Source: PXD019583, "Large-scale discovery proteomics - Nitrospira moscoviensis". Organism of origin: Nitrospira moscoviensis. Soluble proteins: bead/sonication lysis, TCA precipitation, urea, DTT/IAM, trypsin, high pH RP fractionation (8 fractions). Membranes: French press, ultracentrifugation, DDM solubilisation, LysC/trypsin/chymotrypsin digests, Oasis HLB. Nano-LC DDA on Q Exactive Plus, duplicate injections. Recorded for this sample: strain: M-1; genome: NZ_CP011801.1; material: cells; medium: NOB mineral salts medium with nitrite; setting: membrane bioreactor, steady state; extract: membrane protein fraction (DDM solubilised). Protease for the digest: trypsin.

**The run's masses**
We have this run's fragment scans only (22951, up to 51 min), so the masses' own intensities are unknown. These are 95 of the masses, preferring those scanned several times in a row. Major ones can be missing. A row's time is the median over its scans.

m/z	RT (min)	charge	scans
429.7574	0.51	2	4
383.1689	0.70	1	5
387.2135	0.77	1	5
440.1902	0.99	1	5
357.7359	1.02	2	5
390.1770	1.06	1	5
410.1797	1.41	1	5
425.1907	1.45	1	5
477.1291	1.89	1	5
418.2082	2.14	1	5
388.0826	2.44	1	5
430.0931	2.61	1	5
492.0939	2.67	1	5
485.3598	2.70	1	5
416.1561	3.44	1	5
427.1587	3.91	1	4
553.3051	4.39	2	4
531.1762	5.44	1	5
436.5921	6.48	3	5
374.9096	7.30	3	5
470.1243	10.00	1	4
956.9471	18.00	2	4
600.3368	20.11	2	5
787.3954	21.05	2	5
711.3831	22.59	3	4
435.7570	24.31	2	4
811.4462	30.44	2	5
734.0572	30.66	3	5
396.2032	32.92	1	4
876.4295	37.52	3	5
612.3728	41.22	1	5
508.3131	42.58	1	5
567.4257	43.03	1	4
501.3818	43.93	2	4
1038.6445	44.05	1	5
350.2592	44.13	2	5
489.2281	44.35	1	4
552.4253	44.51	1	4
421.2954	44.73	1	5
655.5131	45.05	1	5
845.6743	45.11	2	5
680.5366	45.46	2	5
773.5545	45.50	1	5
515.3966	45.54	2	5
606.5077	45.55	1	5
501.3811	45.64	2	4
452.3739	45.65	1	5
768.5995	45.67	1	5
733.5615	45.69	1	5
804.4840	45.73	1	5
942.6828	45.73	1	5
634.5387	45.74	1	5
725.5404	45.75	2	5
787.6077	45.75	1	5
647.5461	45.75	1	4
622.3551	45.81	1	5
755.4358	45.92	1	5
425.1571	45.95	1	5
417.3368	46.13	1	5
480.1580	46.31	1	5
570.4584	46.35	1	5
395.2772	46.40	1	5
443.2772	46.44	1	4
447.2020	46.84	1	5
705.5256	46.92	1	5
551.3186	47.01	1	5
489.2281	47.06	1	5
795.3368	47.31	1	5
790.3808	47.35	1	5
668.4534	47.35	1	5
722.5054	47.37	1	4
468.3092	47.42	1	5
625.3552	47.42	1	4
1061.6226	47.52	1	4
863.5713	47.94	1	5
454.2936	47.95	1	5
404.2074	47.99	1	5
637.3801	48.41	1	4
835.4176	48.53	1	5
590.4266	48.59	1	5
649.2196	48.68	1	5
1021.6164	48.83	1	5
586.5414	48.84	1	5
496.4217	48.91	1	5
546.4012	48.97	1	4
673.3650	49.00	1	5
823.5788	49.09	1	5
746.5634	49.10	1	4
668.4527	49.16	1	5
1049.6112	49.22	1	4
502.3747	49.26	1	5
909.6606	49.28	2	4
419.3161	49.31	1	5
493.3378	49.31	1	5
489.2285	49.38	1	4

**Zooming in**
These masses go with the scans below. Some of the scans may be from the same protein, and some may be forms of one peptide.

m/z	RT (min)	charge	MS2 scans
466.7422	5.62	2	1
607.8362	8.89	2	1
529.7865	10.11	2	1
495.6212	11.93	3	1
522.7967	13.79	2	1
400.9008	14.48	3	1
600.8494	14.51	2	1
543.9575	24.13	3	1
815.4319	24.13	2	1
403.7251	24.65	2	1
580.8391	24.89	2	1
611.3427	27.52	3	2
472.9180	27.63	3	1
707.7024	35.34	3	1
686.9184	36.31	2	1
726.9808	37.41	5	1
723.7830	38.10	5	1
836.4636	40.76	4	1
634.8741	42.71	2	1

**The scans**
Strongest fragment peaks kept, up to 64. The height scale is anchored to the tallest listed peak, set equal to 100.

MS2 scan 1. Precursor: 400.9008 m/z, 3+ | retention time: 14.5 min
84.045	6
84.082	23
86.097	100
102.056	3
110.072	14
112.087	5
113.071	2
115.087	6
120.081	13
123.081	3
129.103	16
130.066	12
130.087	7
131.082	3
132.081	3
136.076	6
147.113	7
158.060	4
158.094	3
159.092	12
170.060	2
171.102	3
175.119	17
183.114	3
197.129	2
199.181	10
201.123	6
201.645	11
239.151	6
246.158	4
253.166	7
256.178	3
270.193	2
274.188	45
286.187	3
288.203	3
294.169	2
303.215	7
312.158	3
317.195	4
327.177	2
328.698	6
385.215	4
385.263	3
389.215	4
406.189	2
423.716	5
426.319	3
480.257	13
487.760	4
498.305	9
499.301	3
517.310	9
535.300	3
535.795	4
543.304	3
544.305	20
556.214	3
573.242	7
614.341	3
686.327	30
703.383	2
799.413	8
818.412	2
Annotation: 84.082 K-NH3 immonium | 86.097 L/I immonium | 112.087 R-NH3 immonium | 129.103 y1-H2O | 130.087 y1-NH3 | 147.113 y1 | 159.092 W immonium | 199.181 a2 | 201.645 y3++ | 256.178 int. VR | 270.193 int. LR | 286.187 y2-NH3 | 303.215 y2 | 487.760 y7++ | 498.305 b4 | 499.301 y4-H2O | 517.310 y4 | 535.300 y8-H2O++ | 535.795 y8-NH3++ | 544.305 y8++ | 573.242 int. RDWD | 703.383 y5 | 799.413 b6 | 818.412 y6
Candidate peptides:
1. LLRDWDVRK, probability 99%
From: HEAT repeat domain-containing protein (NITMOv2_1179, A0A0K2G9J4)

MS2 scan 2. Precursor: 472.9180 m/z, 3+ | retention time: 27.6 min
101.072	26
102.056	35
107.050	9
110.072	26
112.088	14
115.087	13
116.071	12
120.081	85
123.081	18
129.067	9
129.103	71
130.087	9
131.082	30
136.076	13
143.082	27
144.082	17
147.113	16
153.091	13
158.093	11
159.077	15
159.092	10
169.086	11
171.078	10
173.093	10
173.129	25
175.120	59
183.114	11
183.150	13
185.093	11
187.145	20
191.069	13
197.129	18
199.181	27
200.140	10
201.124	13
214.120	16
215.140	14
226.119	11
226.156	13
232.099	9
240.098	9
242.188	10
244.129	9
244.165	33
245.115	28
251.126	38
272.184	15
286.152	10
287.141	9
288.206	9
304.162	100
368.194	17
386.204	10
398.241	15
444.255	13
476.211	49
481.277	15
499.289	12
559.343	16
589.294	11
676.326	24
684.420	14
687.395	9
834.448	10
Annotation: 102.056 E immonium | 112.088 R-NH3 immonium | 158.093 y1-NH3 | 175.120 y1 | 187.145 a2 | 197.129 b2-H2O | 214.120 int. AAA | 215.140 b2 | 226.119 int. TAA-H2O | 244.129 int. TAA | 286.152 y2-H2O | 304.162 y2 | 476.211 y4 | 481.277 b6-H2O | 499.289 b6 | 589.294 y5 | 676.326 y6
Candidate peptides:
1. LTAAAALESIGDER, probability 99%
From: HEAT repeat domain-containing protein (NITMOv2_1179, A0A0K2G9J4)

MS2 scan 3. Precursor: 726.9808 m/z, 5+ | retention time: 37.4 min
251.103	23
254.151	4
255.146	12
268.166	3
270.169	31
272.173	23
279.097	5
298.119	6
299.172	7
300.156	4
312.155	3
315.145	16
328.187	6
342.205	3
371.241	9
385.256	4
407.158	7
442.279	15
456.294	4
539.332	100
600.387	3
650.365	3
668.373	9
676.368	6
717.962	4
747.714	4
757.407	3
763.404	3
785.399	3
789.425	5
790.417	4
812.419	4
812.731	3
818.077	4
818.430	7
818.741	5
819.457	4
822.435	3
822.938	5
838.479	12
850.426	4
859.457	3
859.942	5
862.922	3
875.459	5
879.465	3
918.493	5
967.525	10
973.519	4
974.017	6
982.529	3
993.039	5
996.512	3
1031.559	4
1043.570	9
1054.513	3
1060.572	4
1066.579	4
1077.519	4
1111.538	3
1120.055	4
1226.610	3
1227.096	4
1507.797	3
Annotation: 255.146 y2-NH3 | 268.166 int. PAV | 270.169 y5++ | 272.173 y2 | 299.172 int. AIN | 300.156 int. DAI | 328.187 b3 | 342.205 int. LVE | 371.241 y3 | 442.279 y4 | 539.332 y5 | 650.365 y6-H2O | 668.373 y6 | 818.077 b21+++ | 838.479 y8 | 862.922 b14++ | 967.525 y9 | 1077.519 b18++ | 1226.610 b21++
Candidate peptides:
1. VLDPLM[+15.9949]HQLRNDEFKDDAINALVELGEPAVPR, probability 90%
From: HEAT repeat domain-containing protein (NITMOv2_1179, A0A0K2G9J4)

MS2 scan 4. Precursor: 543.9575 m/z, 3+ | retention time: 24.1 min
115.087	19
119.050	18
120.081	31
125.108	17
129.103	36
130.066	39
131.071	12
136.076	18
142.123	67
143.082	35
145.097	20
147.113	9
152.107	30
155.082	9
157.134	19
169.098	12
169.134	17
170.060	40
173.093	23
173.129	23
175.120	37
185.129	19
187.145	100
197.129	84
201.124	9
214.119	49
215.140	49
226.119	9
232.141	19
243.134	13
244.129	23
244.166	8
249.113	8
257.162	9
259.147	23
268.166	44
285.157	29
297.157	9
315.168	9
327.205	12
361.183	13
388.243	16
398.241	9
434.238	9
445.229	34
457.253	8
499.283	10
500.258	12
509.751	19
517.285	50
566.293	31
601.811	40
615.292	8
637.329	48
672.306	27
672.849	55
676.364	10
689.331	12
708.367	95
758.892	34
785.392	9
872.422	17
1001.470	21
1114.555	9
Against scan 2, this peptide measures about 213.12 Da heavier. The peaks in common include that scan's b2 and y1. Moved by the same mass: that scan's y2 to 517.285 (y4 here), y4 to 689.331 (y6 here).
Annotation: 115.087 int. AA-CO | 143.082 int. AA | 145.097 int. TA-CO | 155.082 int. TA-H2O | 157.134 int. AL-CO | 173.093 int. TA | 173.129 int. SI-CO | 175.120 y1 | 185.129 int. AL | 187.145 a2 | 197.129 b2-H2O | 201.124 int. SI | 214.119 int. AAA | 215.140 b2 | 226.119 int. TAA-H2O | 232.141 y2 | 243.134 int. LE | 244.129 int. TAA | 259.147 y4++ | 268.166 b3-H2O | 285.157 int. AAAA | 315.168 int. TAAA | 327.205 int. AAAL | 388.243 y3 | 445.229 y8++ | 500.258 y4-NH3 | 509.751 y9++ | 517.285 y4 | 566.293 y10++ | 601.811 y11++ | 637.329 y12++ | 672.306 y6-NH3 | 672.849 y13++ | 689.331 y6 | 708.367 y14++ | 758.892 y15++ | 785.392 y7-NH3 | 872.422 y8-NH3 | 1001.470 y9-NH3 | 1114.555 y10-NH3
Candidate peptides:
1. LTAAAALESIGDERGR, probability 99%
From: HEAT repeat domain-containing protein (NITMOv2_1179, A0A0K2G9J4)

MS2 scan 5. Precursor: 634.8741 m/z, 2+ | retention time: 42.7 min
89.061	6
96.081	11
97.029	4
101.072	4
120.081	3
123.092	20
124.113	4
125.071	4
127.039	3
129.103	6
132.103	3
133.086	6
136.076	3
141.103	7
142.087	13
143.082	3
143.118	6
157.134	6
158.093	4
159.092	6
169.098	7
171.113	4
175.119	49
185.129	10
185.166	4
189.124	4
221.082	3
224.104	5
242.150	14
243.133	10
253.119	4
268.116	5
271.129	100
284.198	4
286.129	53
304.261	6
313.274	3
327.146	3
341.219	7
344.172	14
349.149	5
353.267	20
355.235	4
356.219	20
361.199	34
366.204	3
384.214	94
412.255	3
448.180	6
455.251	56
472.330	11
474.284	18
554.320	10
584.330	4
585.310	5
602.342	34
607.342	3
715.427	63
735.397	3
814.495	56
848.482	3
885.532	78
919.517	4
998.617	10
Annotation: 101.072 Q immonium | 143.118 int. AV-CO | 157.134 int. LA-CO | 158.093 y1-NH3 | 159.092 W immonium | 171.113 int. AV | 175.119 y1 | 185.129 int. LA | 242.150 int. LQ | 243.133 a2 | 253.119 b2-H2O | 271.129 b2 | 284.198 int. LAV | 341.219 int. VLQ | 344.172 y2-NH3 | 355.235 int. LQL | 356.219 a3 | 361.199 y2 | 366.204 b3-H2O | 384.214 b3 | 412.255 int. AVLQ | 455.251 b4 | 474.284 y3 | 554.320 b5 | 584.330 y4-H2O | 585.310 y4-NH3 | 602.342 y4 | 715.427 y5 | 814.495 y6 | 885.532 y7 | 998.617 y8
Candidate peptides:
1. [+27.9949]-ELLAVLQLWR, probability 90%
From: Putative Nitrite oxidoreductase, beta subunit (NITMOv2_4533, A0A0K2GJX9)

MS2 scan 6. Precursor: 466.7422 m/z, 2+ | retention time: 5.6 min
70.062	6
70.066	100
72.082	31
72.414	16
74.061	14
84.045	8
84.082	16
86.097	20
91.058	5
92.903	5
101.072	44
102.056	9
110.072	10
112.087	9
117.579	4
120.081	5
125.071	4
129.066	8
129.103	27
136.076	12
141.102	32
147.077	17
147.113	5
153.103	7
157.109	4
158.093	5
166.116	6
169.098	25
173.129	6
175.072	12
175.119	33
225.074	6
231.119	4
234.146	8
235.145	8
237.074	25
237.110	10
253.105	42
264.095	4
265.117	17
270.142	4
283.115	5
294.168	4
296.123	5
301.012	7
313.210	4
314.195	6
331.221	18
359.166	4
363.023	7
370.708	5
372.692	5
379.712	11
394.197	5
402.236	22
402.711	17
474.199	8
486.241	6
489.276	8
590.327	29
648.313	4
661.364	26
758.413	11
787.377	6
Annotation: no assignments
Candidate peptides: unidentified

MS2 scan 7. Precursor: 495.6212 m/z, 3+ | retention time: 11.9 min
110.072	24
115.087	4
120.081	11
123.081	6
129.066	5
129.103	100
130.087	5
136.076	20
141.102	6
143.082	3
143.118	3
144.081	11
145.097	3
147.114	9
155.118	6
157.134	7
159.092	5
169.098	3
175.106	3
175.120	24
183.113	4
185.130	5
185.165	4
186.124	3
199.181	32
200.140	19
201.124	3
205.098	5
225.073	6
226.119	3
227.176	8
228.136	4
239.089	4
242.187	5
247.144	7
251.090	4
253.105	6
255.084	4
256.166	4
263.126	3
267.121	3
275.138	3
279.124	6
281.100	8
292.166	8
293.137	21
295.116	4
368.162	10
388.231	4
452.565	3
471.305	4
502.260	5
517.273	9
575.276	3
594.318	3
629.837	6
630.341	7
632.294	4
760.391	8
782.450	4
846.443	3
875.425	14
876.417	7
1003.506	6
Annotation: 175.120 y1 | 199.181 a2 | 227.176 b2 | 256.166 int. IAA | 388.231 y3 | 502.260 y8++ | 517.273 y4 | 594.318 y10++ | 629.837 y11++ | 630.341 y11++ 13C | 632.294 y5 | 760.391 y6 | 875.425 y7 | 1003.506 y8
Candidate peptides:
1. LIAALKDKDENVR, probability 99%
From: HEAT repeat domain-containing protein (NITMOv2_1179, A0A0K2G9J4)

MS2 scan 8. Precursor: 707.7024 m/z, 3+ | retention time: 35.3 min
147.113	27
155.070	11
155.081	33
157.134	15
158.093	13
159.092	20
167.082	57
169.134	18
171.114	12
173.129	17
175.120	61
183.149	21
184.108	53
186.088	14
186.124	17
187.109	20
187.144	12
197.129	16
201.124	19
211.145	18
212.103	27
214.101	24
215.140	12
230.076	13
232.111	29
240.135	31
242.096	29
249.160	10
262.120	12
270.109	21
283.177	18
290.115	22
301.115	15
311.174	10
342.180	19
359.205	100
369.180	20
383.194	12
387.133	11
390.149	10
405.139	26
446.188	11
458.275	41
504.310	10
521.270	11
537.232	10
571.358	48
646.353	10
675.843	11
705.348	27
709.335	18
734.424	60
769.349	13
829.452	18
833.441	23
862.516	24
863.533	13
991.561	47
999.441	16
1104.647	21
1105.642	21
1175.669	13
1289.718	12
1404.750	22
Annotation: 155.081 int. GP | 158.093 y1-NH3 | 169.134 int. VP-CO | 175.120 y1 | 186.088 int. NA | 197.129 int. VP | 212.103 int. GPG | 230.076 int. DN | 232.111 a2 | 242.096 b2-H2O | 301.115 int. DNA | 311.174 int. GPGV | 342.180 y3-NH3 | 359.205 y3 | 369.180 int. PGVD | 390.149 b3-NH3 | 446.188 b4-H2O | 458.275 y4 | 571.358 y5 | 734.424 y6 | 829.452 y15++ | 862.516 y7 | 991.561 y8 | 999.441 b10-H2O | 1104.647 y9 | 1105.642 y9 13C | 1289.718 y11 | 1404.750 y12
Candidate peptides:
1. QMFGPGVDNAIEKYLVPSR, probability 99%
From: Putative Nitrite oxidoreductase, beta subunit (NITMOv2_4533, A0A0K2GJX9)

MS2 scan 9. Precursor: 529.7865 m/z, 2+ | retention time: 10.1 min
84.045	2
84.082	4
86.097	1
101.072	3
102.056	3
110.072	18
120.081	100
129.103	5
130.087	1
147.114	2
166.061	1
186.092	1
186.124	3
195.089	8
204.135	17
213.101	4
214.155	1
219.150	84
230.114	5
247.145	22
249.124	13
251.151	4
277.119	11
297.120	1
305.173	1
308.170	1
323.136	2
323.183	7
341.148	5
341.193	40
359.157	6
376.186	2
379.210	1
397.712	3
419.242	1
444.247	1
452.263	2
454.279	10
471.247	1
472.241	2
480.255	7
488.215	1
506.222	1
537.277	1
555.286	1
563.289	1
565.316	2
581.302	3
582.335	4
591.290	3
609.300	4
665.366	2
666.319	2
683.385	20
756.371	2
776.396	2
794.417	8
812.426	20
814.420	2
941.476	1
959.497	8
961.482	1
Annotation: 84.045 E-H2O immonium | 84.082 K-NH3 immonium | 86.097 L/I immonium | 101.072 Q immonium | 102.056 E immonium | 110.072 H immonium | 120.081 F immonium | 129.103 y1-H2O | 130.087 y1-NH3 | 147.114 y1 | 186.124 y2-H2O | 195.089 int. HG | 204.135 y2 | 219.150 a2 | 230.114 int. TQ | 247.145 b2 | 249.124 int. FE-CO | 251.151 int. IH | 277.119 int. FE | 308.170 int. IHG | 323.183 y3-H2O | 341.148 int. ETQ-H2O | 341.193 y3 | 359.157 int. ETQ | 376.186 b3 | 379.210 int. QIH | 397.712 y7-H2O++ | 454.279 y4 | 471.247 y8-H2O++ | 472.241 int. ETQI | 480.255 y8++ | 506.222 int. FETQ | 565.316 y5-NH3 | 582.335 y5 | 665.366 y6-H2O | 683.385 y6 | 794.417 y7-H2O | 812.426 y7 | 941.476 y8-H2O | 959.497 y8
Candidate peptides:
1. VFETQIHGK, probability 99%
From: Putative Nitrite oxidoreductase, beta subunit (NITMOv2_4533, A0A0K2GJX9)

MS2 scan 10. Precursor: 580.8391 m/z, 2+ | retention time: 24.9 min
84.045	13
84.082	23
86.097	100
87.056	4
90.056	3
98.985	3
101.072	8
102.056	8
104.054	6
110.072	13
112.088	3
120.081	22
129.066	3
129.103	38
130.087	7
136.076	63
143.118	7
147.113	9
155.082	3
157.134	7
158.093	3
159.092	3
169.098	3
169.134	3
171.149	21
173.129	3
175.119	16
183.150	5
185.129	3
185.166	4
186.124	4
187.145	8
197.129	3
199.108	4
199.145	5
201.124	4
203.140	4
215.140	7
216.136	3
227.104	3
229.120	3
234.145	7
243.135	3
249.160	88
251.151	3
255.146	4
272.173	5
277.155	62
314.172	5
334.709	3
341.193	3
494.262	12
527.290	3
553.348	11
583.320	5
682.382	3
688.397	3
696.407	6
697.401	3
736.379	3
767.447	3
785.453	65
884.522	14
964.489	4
Annotation: 84.045 E-H2O immonium | 86.097 L/I immonium | 90.056 y1 | 102.056 E immonium | 112.088 R-NH3 immonium | 136.076 Y immonium | 169.134 int. VP-CO | 185.129 y2-H2O | 197.129 int. VP | 203.140 y2 | 215.140 int. EL-CO | 243.135 int. EL | 249.160 a2 | 277.155 b2 | 341.193 int. PSR | 583.320 int. PSREL | 688.397 y6 | 696.407 int. PSRELL | 767.447 y7-H2O | 785.453 y7 | 884.522 y8
Candidate peptides:
1. YLVPSRELLA, probability 95%
From: Putative Nitrite oxidoreductase, beta subunit (NITMOv2_4533, A0A0K2GJX9)

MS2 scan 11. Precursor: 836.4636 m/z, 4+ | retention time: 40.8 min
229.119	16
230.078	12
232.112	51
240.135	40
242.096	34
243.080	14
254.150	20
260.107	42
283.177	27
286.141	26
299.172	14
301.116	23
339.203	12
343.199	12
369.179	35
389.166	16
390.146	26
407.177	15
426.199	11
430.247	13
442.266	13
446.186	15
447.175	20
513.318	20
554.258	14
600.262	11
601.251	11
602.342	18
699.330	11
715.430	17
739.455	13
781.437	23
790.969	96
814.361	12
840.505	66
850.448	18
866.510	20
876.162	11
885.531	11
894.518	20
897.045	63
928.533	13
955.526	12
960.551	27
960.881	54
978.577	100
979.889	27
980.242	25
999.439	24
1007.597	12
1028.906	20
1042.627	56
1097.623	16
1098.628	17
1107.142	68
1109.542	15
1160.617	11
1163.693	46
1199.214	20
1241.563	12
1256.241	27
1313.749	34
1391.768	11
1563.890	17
Against scan 5, the neutral mass is about 2074.09 Da heavier. Shared peaks include scan 5's y4, y5 and y7.
Annotation: 230.078 int. DN | 232.112 a2 | 242.096 b2-H2O | 243.080 b2-NH3 | 254.150 int. PGV | 260.107 b2 | 299.172 int. NAI | 301.116 int. DNA | 369.179 int. PGVD | 389.166 b3-H2O | 390.146 b3-NH3 | 407.177 b3 | 442.266 int. AIEK | 446.186 b4-H2O | 447.175 b4-NH3 | 554.258 int. PGVDNA | 600.262 b6-H2O | 601.251 b6-NH3 | 602.342 y4 | 699.330 b7-H2O | 715.430 y5 | 790.969 y13++ | 814.361 b8-H2O | 840.505 y14++ | 876.162 y22+++ | 885.531 y7 | 897.045 y15++ | 960.551 y25+++ | 960.881 y25+++ 13C | 978.577 y16++ | 999.439 b10-H2O | 1042.627 y17++ | 1098.628 y18-NH3++ | 1107.142 y18++ | 1163.693 y19++ | 1199.214 y20++ | 1241.563 b12-H2O | 1256.241 y21++ | 1313.749 y22++ | 1391.768 y24++ | 1563.890 y13-NH3
Candidate peptides:
1. QMFGPGVDNAIEKYLVPSRELLAVLQLWR, probability 90%
From: Putative Nitrite oxidoreductase, beta subunit (NITMOv2_4533, A0A0K2GJX9)

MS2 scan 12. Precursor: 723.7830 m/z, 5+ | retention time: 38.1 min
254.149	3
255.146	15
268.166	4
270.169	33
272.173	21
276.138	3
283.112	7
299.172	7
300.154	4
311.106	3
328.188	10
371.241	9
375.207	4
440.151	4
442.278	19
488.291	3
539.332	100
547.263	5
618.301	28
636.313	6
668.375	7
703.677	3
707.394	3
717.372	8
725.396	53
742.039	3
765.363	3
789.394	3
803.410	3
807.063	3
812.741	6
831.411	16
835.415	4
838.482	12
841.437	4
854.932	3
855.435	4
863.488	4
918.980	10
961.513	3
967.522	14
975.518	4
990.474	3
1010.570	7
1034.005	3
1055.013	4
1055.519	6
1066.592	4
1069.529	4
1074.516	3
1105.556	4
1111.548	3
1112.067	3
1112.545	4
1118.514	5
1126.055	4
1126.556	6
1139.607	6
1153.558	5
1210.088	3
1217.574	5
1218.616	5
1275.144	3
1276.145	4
Against scan 3, this peptide measures about 15.99 Da lighter. Recurring here: scan 3's y2, y3, y4, y5, y5++, y6, y8 and y9. Shifted by that mass, divided by the ion's charge: that scan's b14++ to 854.932, b18++ to 1069.529, b21++ to 1218.616, b21+++ to 812.741.
Annotation: 255.146 y2-NH3 | 268.166 int. PAV | 270.169 y5++ | 272.173 y2 | 299.172 int. AIN | 300.154 int. DAI | 328.188 b3 | 371.241 y3 | 442.278 y4 | 539.332 y5 | 668.375 y6 | 725.396 y7 | 812.741 b21+++ | 838.482 y8 | 854.932 b14++ | 855.435 b14++ 13C | 918.980 b15++ | 967.522 y9 | 1034.005 b17++ | 1066.592 y10 | 1069.529 b18++ | 1210.088 b21-NH3++ | 1218.616 b21++ | 1275.144 b22++ | 1276.145 y23-NH3++
Candidate peptides:
1. VLDPLMHQLRNDEFKDDAINALVELGEPAVPR, probability 99%
From: HEAT repeat domain-containing protein (NITMOv2_1179, A0A0K2G9J4)

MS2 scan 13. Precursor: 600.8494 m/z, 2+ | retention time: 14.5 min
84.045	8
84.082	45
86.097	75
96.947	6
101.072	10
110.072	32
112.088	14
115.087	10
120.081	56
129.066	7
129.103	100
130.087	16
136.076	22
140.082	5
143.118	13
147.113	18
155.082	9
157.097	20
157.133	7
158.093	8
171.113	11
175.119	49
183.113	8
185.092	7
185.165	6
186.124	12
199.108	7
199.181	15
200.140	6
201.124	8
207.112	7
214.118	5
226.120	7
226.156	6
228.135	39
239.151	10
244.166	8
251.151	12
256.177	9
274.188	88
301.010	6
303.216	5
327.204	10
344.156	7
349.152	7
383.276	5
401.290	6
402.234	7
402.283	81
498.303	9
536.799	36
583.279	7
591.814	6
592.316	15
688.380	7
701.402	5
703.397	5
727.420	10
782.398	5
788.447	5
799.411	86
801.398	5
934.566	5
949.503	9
Same neutral mass as scan 1, in a different charge state and at about the same time. Shared peaks include scan 1's b4, b6, y1, y2 and y5.
Annotation: 84.082 K-NH3 immonium | 86.097 L/I immonium | 112.088 R-NH3 immonium | 129.103 y1-H2O | 130.087 y1-NH3 | 147.113 y1 | 199.181 a2 | 303.216 y2 | 383.276 b3 | 402.283 y3 | 498.303 b4 | 703.397 y5 | 782.398 b6-NH3 | 799.411 b6 | 801.398 y6-NH3
Candidate peptides:
1. LLRDWDVRK, probability 98%
From: HEAT repeat domain-containing protein (NITMOv2_1179, A0A0K2G9J4)

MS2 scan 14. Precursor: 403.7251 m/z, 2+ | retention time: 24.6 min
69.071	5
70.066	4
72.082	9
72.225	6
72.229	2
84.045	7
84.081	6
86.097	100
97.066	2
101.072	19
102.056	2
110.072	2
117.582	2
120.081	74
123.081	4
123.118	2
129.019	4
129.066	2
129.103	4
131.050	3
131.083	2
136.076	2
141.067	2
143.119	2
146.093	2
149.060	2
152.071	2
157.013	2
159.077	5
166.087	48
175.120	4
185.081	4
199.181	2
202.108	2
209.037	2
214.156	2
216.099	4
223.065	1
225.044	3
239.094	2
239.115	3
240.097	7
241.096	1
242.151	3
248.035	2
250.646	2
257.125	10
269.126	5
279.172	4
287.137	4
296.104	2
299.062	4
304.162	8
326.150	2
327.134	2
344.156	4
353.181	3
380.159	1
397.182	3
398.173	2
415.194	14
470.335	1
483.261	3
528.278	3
Annotation: 84.045 Q-NH3 immonium | 86.097 L/I immonium | 101.072 Q immonium | 120.081 F immonium | 131.083 a2 | 141.067 b2-H2O | 159.077 b2 | 166.087 y1 | 214.156 int. QI-CO | 216.099 int. SQ | 242.151 int. QI | 257.125 int. QQ | 269.126 b3-H2O | 279.172 y2 | 287.137 b3 | 326.150 int. SQQ-H2O | 344.156 int. SQQ | 397.182 b4-H2O | 398.173 b4-NH3 | 415.194 b4 | 528.278 b5
Candidate peptides:
1. ASQQIIF, probability 90%
From: Putative Nitrite oxidoreductase, beta subunit (NITMOv2_4533, A0A0K2GJX9)

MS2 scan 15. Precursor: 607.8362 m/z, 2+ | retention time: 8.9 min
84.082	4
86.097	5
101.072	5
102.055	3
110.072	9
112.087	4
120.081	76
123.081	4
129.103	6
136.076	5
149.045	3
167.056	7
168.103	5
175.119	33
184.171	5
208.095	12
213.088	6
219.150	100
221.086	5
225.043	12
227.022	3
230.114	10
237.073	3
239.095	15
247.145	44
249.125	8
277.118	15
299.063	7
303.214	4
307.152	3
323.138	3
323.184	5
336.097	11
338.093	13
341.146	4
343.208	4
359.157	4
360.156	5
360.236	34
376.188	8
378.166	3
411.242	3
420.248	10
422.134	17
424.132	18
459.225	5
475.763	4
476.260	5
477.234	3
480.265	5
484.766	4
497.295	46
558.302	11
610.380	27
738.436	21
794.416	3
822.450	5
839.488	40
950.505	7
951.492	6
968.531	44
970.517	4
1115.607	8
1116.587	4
Relative to scan 9, this peptide measures about 156.10 Da heavier. The peaks in common include that scan's b2 and b3. Shifted by that mass: that scan's y1 to 303.214 (y2 here), y2 to 360.236 (y3 here), y3 to 497.295 (y4 here), y4 to 610.380 (y5 here), y5 to 738.436 (y6 here).
Annotation: 84.082 K-NH3 immonium | 86.097 L/I immonium | 101.072 Q immonium | 102.055 E immonium | 110.072 H immonium | 112.087 R-NH3 immonium | 120.081 F immonium | 175.119 y1 | 219.150 a2 | 230.114 int. TQ | 247.145 b2 | 249.125 int. FE-CO | 277.118 int. FE | 303.214 y2 | 323.184 int. HGK | 341.146 int. ETQ-H2O | 343.208 y3-NH3 | 359.157 int. ETQ | 360.156 int. FET-H2O | 360.236 y3 | 376.188 b3 | 378.166 int. FET | 411.242 y7-H2O++ | 420.248 y7++ | 459.225 b4-H2O | 475.763 y8-H2O++ | 476.260 y8-NH3++ | 477.234 b4 | 480.265 y4-NH3 | 484.766 y8++ | 497.295 y4 | 558.302 y9++ | 610.380 y5 | 738.436 y6 | 822.450 y7-NH3 | 839.488 y7 | 951.492 y8-NH3 | 968.531 y8 | 1115.607 y9
Candidate peptides:
1. VFETQIHGKR, probability 99%
From: Putative Nitrite oxidoreductase, beta subunit (NITMOv2_4533, A0A0K2GJX9)

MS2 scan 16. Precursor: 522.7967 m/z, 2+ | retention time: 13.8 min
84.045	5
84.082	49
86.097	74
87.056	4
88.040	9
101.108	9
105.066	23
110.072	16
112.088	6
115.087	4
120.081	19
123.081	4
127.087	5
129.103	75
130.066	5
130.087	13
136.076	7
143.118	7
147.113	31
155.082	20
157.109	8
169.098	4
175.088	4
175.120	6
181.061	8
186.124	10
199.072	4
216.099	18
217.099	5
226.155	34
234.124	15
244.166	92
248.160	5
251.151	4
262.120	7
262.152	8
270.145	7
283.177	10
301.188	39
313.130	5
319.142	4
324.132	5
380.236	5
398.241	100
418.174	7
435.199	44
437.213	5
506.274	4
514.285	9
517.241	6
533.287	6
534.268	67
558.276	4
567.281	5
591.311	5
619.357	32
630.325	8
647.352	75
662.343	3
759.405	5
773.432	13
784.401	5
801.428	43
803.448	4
Annotation: 84.082 K-NH3 immonium | 86.097 L/I immonium | 88.040 D immonium | 101.108 K immonium | 112.088 R-NH3 immonium | 127.087 int. PG-CO | 129.103 y1-H2O | 130.087 y1-NH3 | 136.076 Y immonium | 147.113 y1 | 155.082 int. PG | 226.155 y2-H2O | 244.166 y2 | 283.177 y3-H2O | 301.188 y3 | 398.241 y4 | 418.174 b3-NH3 | 435.199 b3 | 506.274 a4 | 514.285 prec-NH3++ | 517.241 b4-NH3 | 534.268 b4 | 619.357 a5 | 630.325 b5-NH3 | 647.352 b5 | 773.432 a7 | 784.401 b7-NH3 | 801.428 b7
Candidate peptides:
1. RYDVIPGPK, probability 99%
From: Putative Nitrite oxidoreductase, beta subunit (NITMOv2_4533, A0A0K2GJX9)

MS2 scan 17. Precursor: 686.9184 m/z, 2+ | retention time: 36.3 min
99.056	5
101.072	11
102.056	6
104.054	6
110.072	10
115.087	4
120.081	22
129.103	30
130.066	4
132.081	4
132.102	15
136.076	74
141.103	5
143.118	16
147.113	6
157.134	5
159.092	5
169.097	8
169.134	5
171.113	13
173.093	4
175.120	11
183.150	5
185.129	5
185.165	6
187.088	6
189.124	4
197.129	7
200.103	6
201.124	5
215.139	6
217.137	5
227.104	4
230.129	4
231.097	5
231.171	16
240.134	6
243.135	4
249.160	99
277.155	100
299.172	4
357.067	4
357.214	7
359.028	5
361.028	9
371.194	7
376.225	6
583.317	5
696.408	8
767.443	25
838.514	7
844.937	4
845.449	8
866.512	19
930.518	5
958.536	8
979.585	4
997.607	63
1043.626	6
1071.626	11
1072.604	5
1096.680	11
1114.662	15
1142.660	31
Against scan 10, this peptide measures about 212.16 Da heavier. The peaks in common include that scan's b2. Moved by the same mass: that scan's y7 to 997.607 (y9 here), y8 to 1096.680 (y10 here).
Annotation: 102.056 E immonium | 132.102 y1 | 136.076 Y immonium | 143.118 int. AV-CO | 157.134 int. LA-CO | 169.134 int. VP-CO | 171.113 int. AV | 185.129 int. LA | 197.129 int. VP | 215.139 int. EL-CO | 231.171 y2 | 243.135 int. EL | 249.160 a2 | 277.155 b2 | 376.225 b3 | 583.317 int. PSREL | 696.408 int. PSRELL | 845.449 b7 | 958.536 b8 | 979.585 y9-H2O | 997.607 y9 | 1043.626 a9 | 1071.626 b9 | 1096.680 y10 | 1114.662 a10 | 1142.660 b10
Candidate peptides:
1. YLVPSRELLAVL, probability 99%
From: Putative Nitrite oxidoreductase, beta subunit (NITMOv2_4533, A0A0K2GJX9)

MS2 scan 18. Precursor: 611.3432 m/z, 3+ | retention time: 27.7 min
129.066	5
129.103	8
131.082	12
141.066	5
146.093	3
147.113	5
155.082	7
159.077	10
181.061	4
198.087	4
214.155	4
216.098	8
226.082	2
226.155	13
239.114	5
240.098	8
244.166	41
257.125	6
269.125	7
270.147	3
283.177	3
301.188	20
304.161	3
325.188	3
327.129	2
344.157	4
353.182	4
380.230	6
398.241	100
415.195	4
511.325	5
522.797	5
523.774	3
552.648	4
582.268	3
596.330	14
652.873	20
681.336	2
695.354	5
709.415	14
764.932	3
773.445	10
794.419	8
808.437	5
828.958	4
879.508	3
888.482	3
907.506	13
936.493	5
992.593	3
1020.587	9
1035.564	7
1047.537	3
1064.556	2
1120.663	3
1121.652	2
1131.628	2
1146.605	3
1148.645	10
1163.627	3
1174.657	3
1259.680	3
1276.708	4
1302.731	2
Against scan 16, the neutral mass is about 787.43 Da heavier. Shared peaks include scan 16's y1, y2, y3 and y4.
Annotation: 129.103 y1-H2O | 131.082 a2 | 141.066 b2-H2O | 147.113 y1 | 155.082 int. PG | 159.077 b2 | 198.087 int. SQ-H2O | 216.098 int. SQ | 226.155 y2-H2O | 244.166 y2 | 257.125 int. QQ | 269.125 b3-H2O | 283.177 y3-H2O | 301.188 y3 | 344.157 int. SQQ | 380.230 y4-H2O | 398.241 y4 | 415.195 b4 | 511.325 y5 | 522.797 y9++ | 582.268 int. FRYD | 596.330 y10++ | 652.873 y11++ | 709.415 y12++ | 764.932 y13-NH3++ | 773.445 y13++ | 828.958 y14-NH3++ | 888.482 y8
Candidate peptides:
1. ASQQIIFRYDVIPGPK, probability 99%
From: Putative Nitrite oxidoreductase, beta subunit (NITMOv2_4533, A0A0K2GJX9)

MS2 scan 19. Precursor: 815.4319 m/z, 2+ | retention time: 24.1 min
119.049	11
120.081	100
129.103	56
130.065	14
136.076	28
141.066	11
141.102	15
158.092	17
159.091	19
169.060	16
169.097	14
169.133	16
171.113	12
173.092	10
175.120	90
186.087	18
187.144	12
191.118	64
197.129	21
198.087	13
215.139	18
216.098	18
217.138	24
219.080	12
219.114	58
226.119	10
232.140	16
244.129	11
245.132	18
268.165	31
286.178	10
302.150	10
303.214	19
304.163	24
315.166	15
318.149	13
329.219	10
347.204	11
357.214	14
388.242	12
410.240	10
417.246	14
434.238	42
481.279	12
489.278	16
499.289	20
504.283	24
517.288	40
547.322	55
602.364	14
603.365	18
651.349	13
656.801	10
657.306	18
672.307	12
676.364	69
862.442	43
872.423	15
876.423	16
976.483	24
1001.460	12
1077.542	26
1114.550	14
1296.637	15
Same neutral mass as scan 4, in a different charge state and at about the same time. Recurring here: scan 4's b2, y1, y2, y3 and y4.
Annotation: 158.092 y1-NH3 | 175.120 y1 | 187.144 a2 | 197.129 b2-H2O | 215.139 b2 | 226.119 int. TAA-H2O | 232.140 y2 | 244.129 int. TAA | 268.165 b3-H2O | 286.178 b3 | 315.166 int. TAAA | 329.219 a4 | 357.214 b4 | 388.242 y3 | 410.240 b5-H2O | 481.279 b6-H2O | 499.289 b6 | 517.288 y4 | 672.307 y6-NH3 | 872.423 y8-NH3 | 1001.460 y9-NH3 | 1114.550 y10-NH3
Candidate peptides:
1. LTAAAALESIGDERGR, probability 99%
From: HEAT repeat domain-containing protein (NITMOv2_1179, A0A0K2G9J4)

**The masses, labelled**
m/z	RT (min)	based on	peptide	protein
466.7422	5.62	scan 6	not assigned	-
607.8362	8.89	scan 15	VFETQIHGKR	Putative Nitrite oxidoreductase, beta subunit (A0A0K2GJX9)
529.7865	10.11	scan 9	VFETQIHGK	Putative Nitrite oxidoreductase, beta subunit (A0A0K2GJX9)
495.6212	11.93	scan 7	LIAALKDKDENVR	HEAT repeat domain-containing protein (A0A0K2G9J4)
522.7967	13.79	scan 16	RYDVIPGPK	Putative Nitrite oxidoreductase, beta subunit (A0A0K2GJX9)
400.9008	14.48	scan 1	LLRDWDVRK	HEAT repeat domain-containing protein (A0A0K2G9J4)
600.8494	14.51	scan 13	LLRDWDVRK	HEAT repeat domain-containing protein (A0A0K2G9J4)
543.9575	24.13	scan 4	LTAAAALESIGDERGR	HEAT repeat domain-containing protein (A0A0K2G9J4)
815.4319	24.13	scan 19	LTAAAALESIGDERGR	HEAT repeat domain-containing protein (A0A0K2G9J4)
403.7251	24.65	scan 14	ASQQIIF	Putative Nitrite oxidoreductase, beta subunit (A0A0K2GJX9)
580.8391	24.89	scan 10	YLVPSRELLA	Putative Nitrite oxidoreductase, beta subunit (A0A0K2GJX9)
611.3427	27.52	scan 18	ASQQIIFRYDVIPGPK	Putative Nitrite oxidoreductase, beta subunit (A0A0K2GJX9)
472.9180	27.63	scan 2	LTAAAALESIGDER	HEAT repeat domain-containing protein (A0A0K2G9J4)
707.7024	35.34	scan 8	QMFGPGVDNAIEKYLVPSR	Putative Nitrite oxidoreductase, beta subunit (A0A0K2GJX9)
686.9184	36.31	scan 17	YLVPSRELLAVL	Putative Nitrite oxidoreductase, beta subunit (A0A0K2GJX9)
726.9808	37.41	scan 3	VLDPLM[+15.9949]HQLRNDEFKDDAINALVELGEPAVPR	HEAT repeat domain-containing protein (A0A0K2G9J4)
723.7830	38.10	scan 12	VLDPLMHQLRNDEFKDDAINALVELGEPAVPR	HEAT repeat domain-containing protein (A0A0K2G9J4)
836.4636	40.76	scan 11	QMFGPGVDNAIEKYLVPSRELLAVLQLWR	Putative Nitrite oxidoreductase, beta subunit (A0A0K2GJX9)
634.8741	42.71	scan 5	[+27.9949]-ELLAVLQLWR	Putative Nitrite oxidoreductase, beta subunit (A0A0K2GJX9)

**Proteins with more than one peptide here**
- Scans 1, 2, 3, 4, 7, 12, 13 and 19: 5 peptides of HEAT repeat domain-containing protein (NITMOv2_1179, A0A0K2G9J4). These scans cover residues 124-132, 146-190 and 222-237 of its 274 residues.
- Scans 5, 8, 9, 10, 11, 14, 15, 16, 17 and 18: 10 peptides of Putative Nitrite oxidoreductase, beta subunit (NITMOv2_4533, A0A0K2GJX9). These scans cover residues 337-391 of its 429 residues.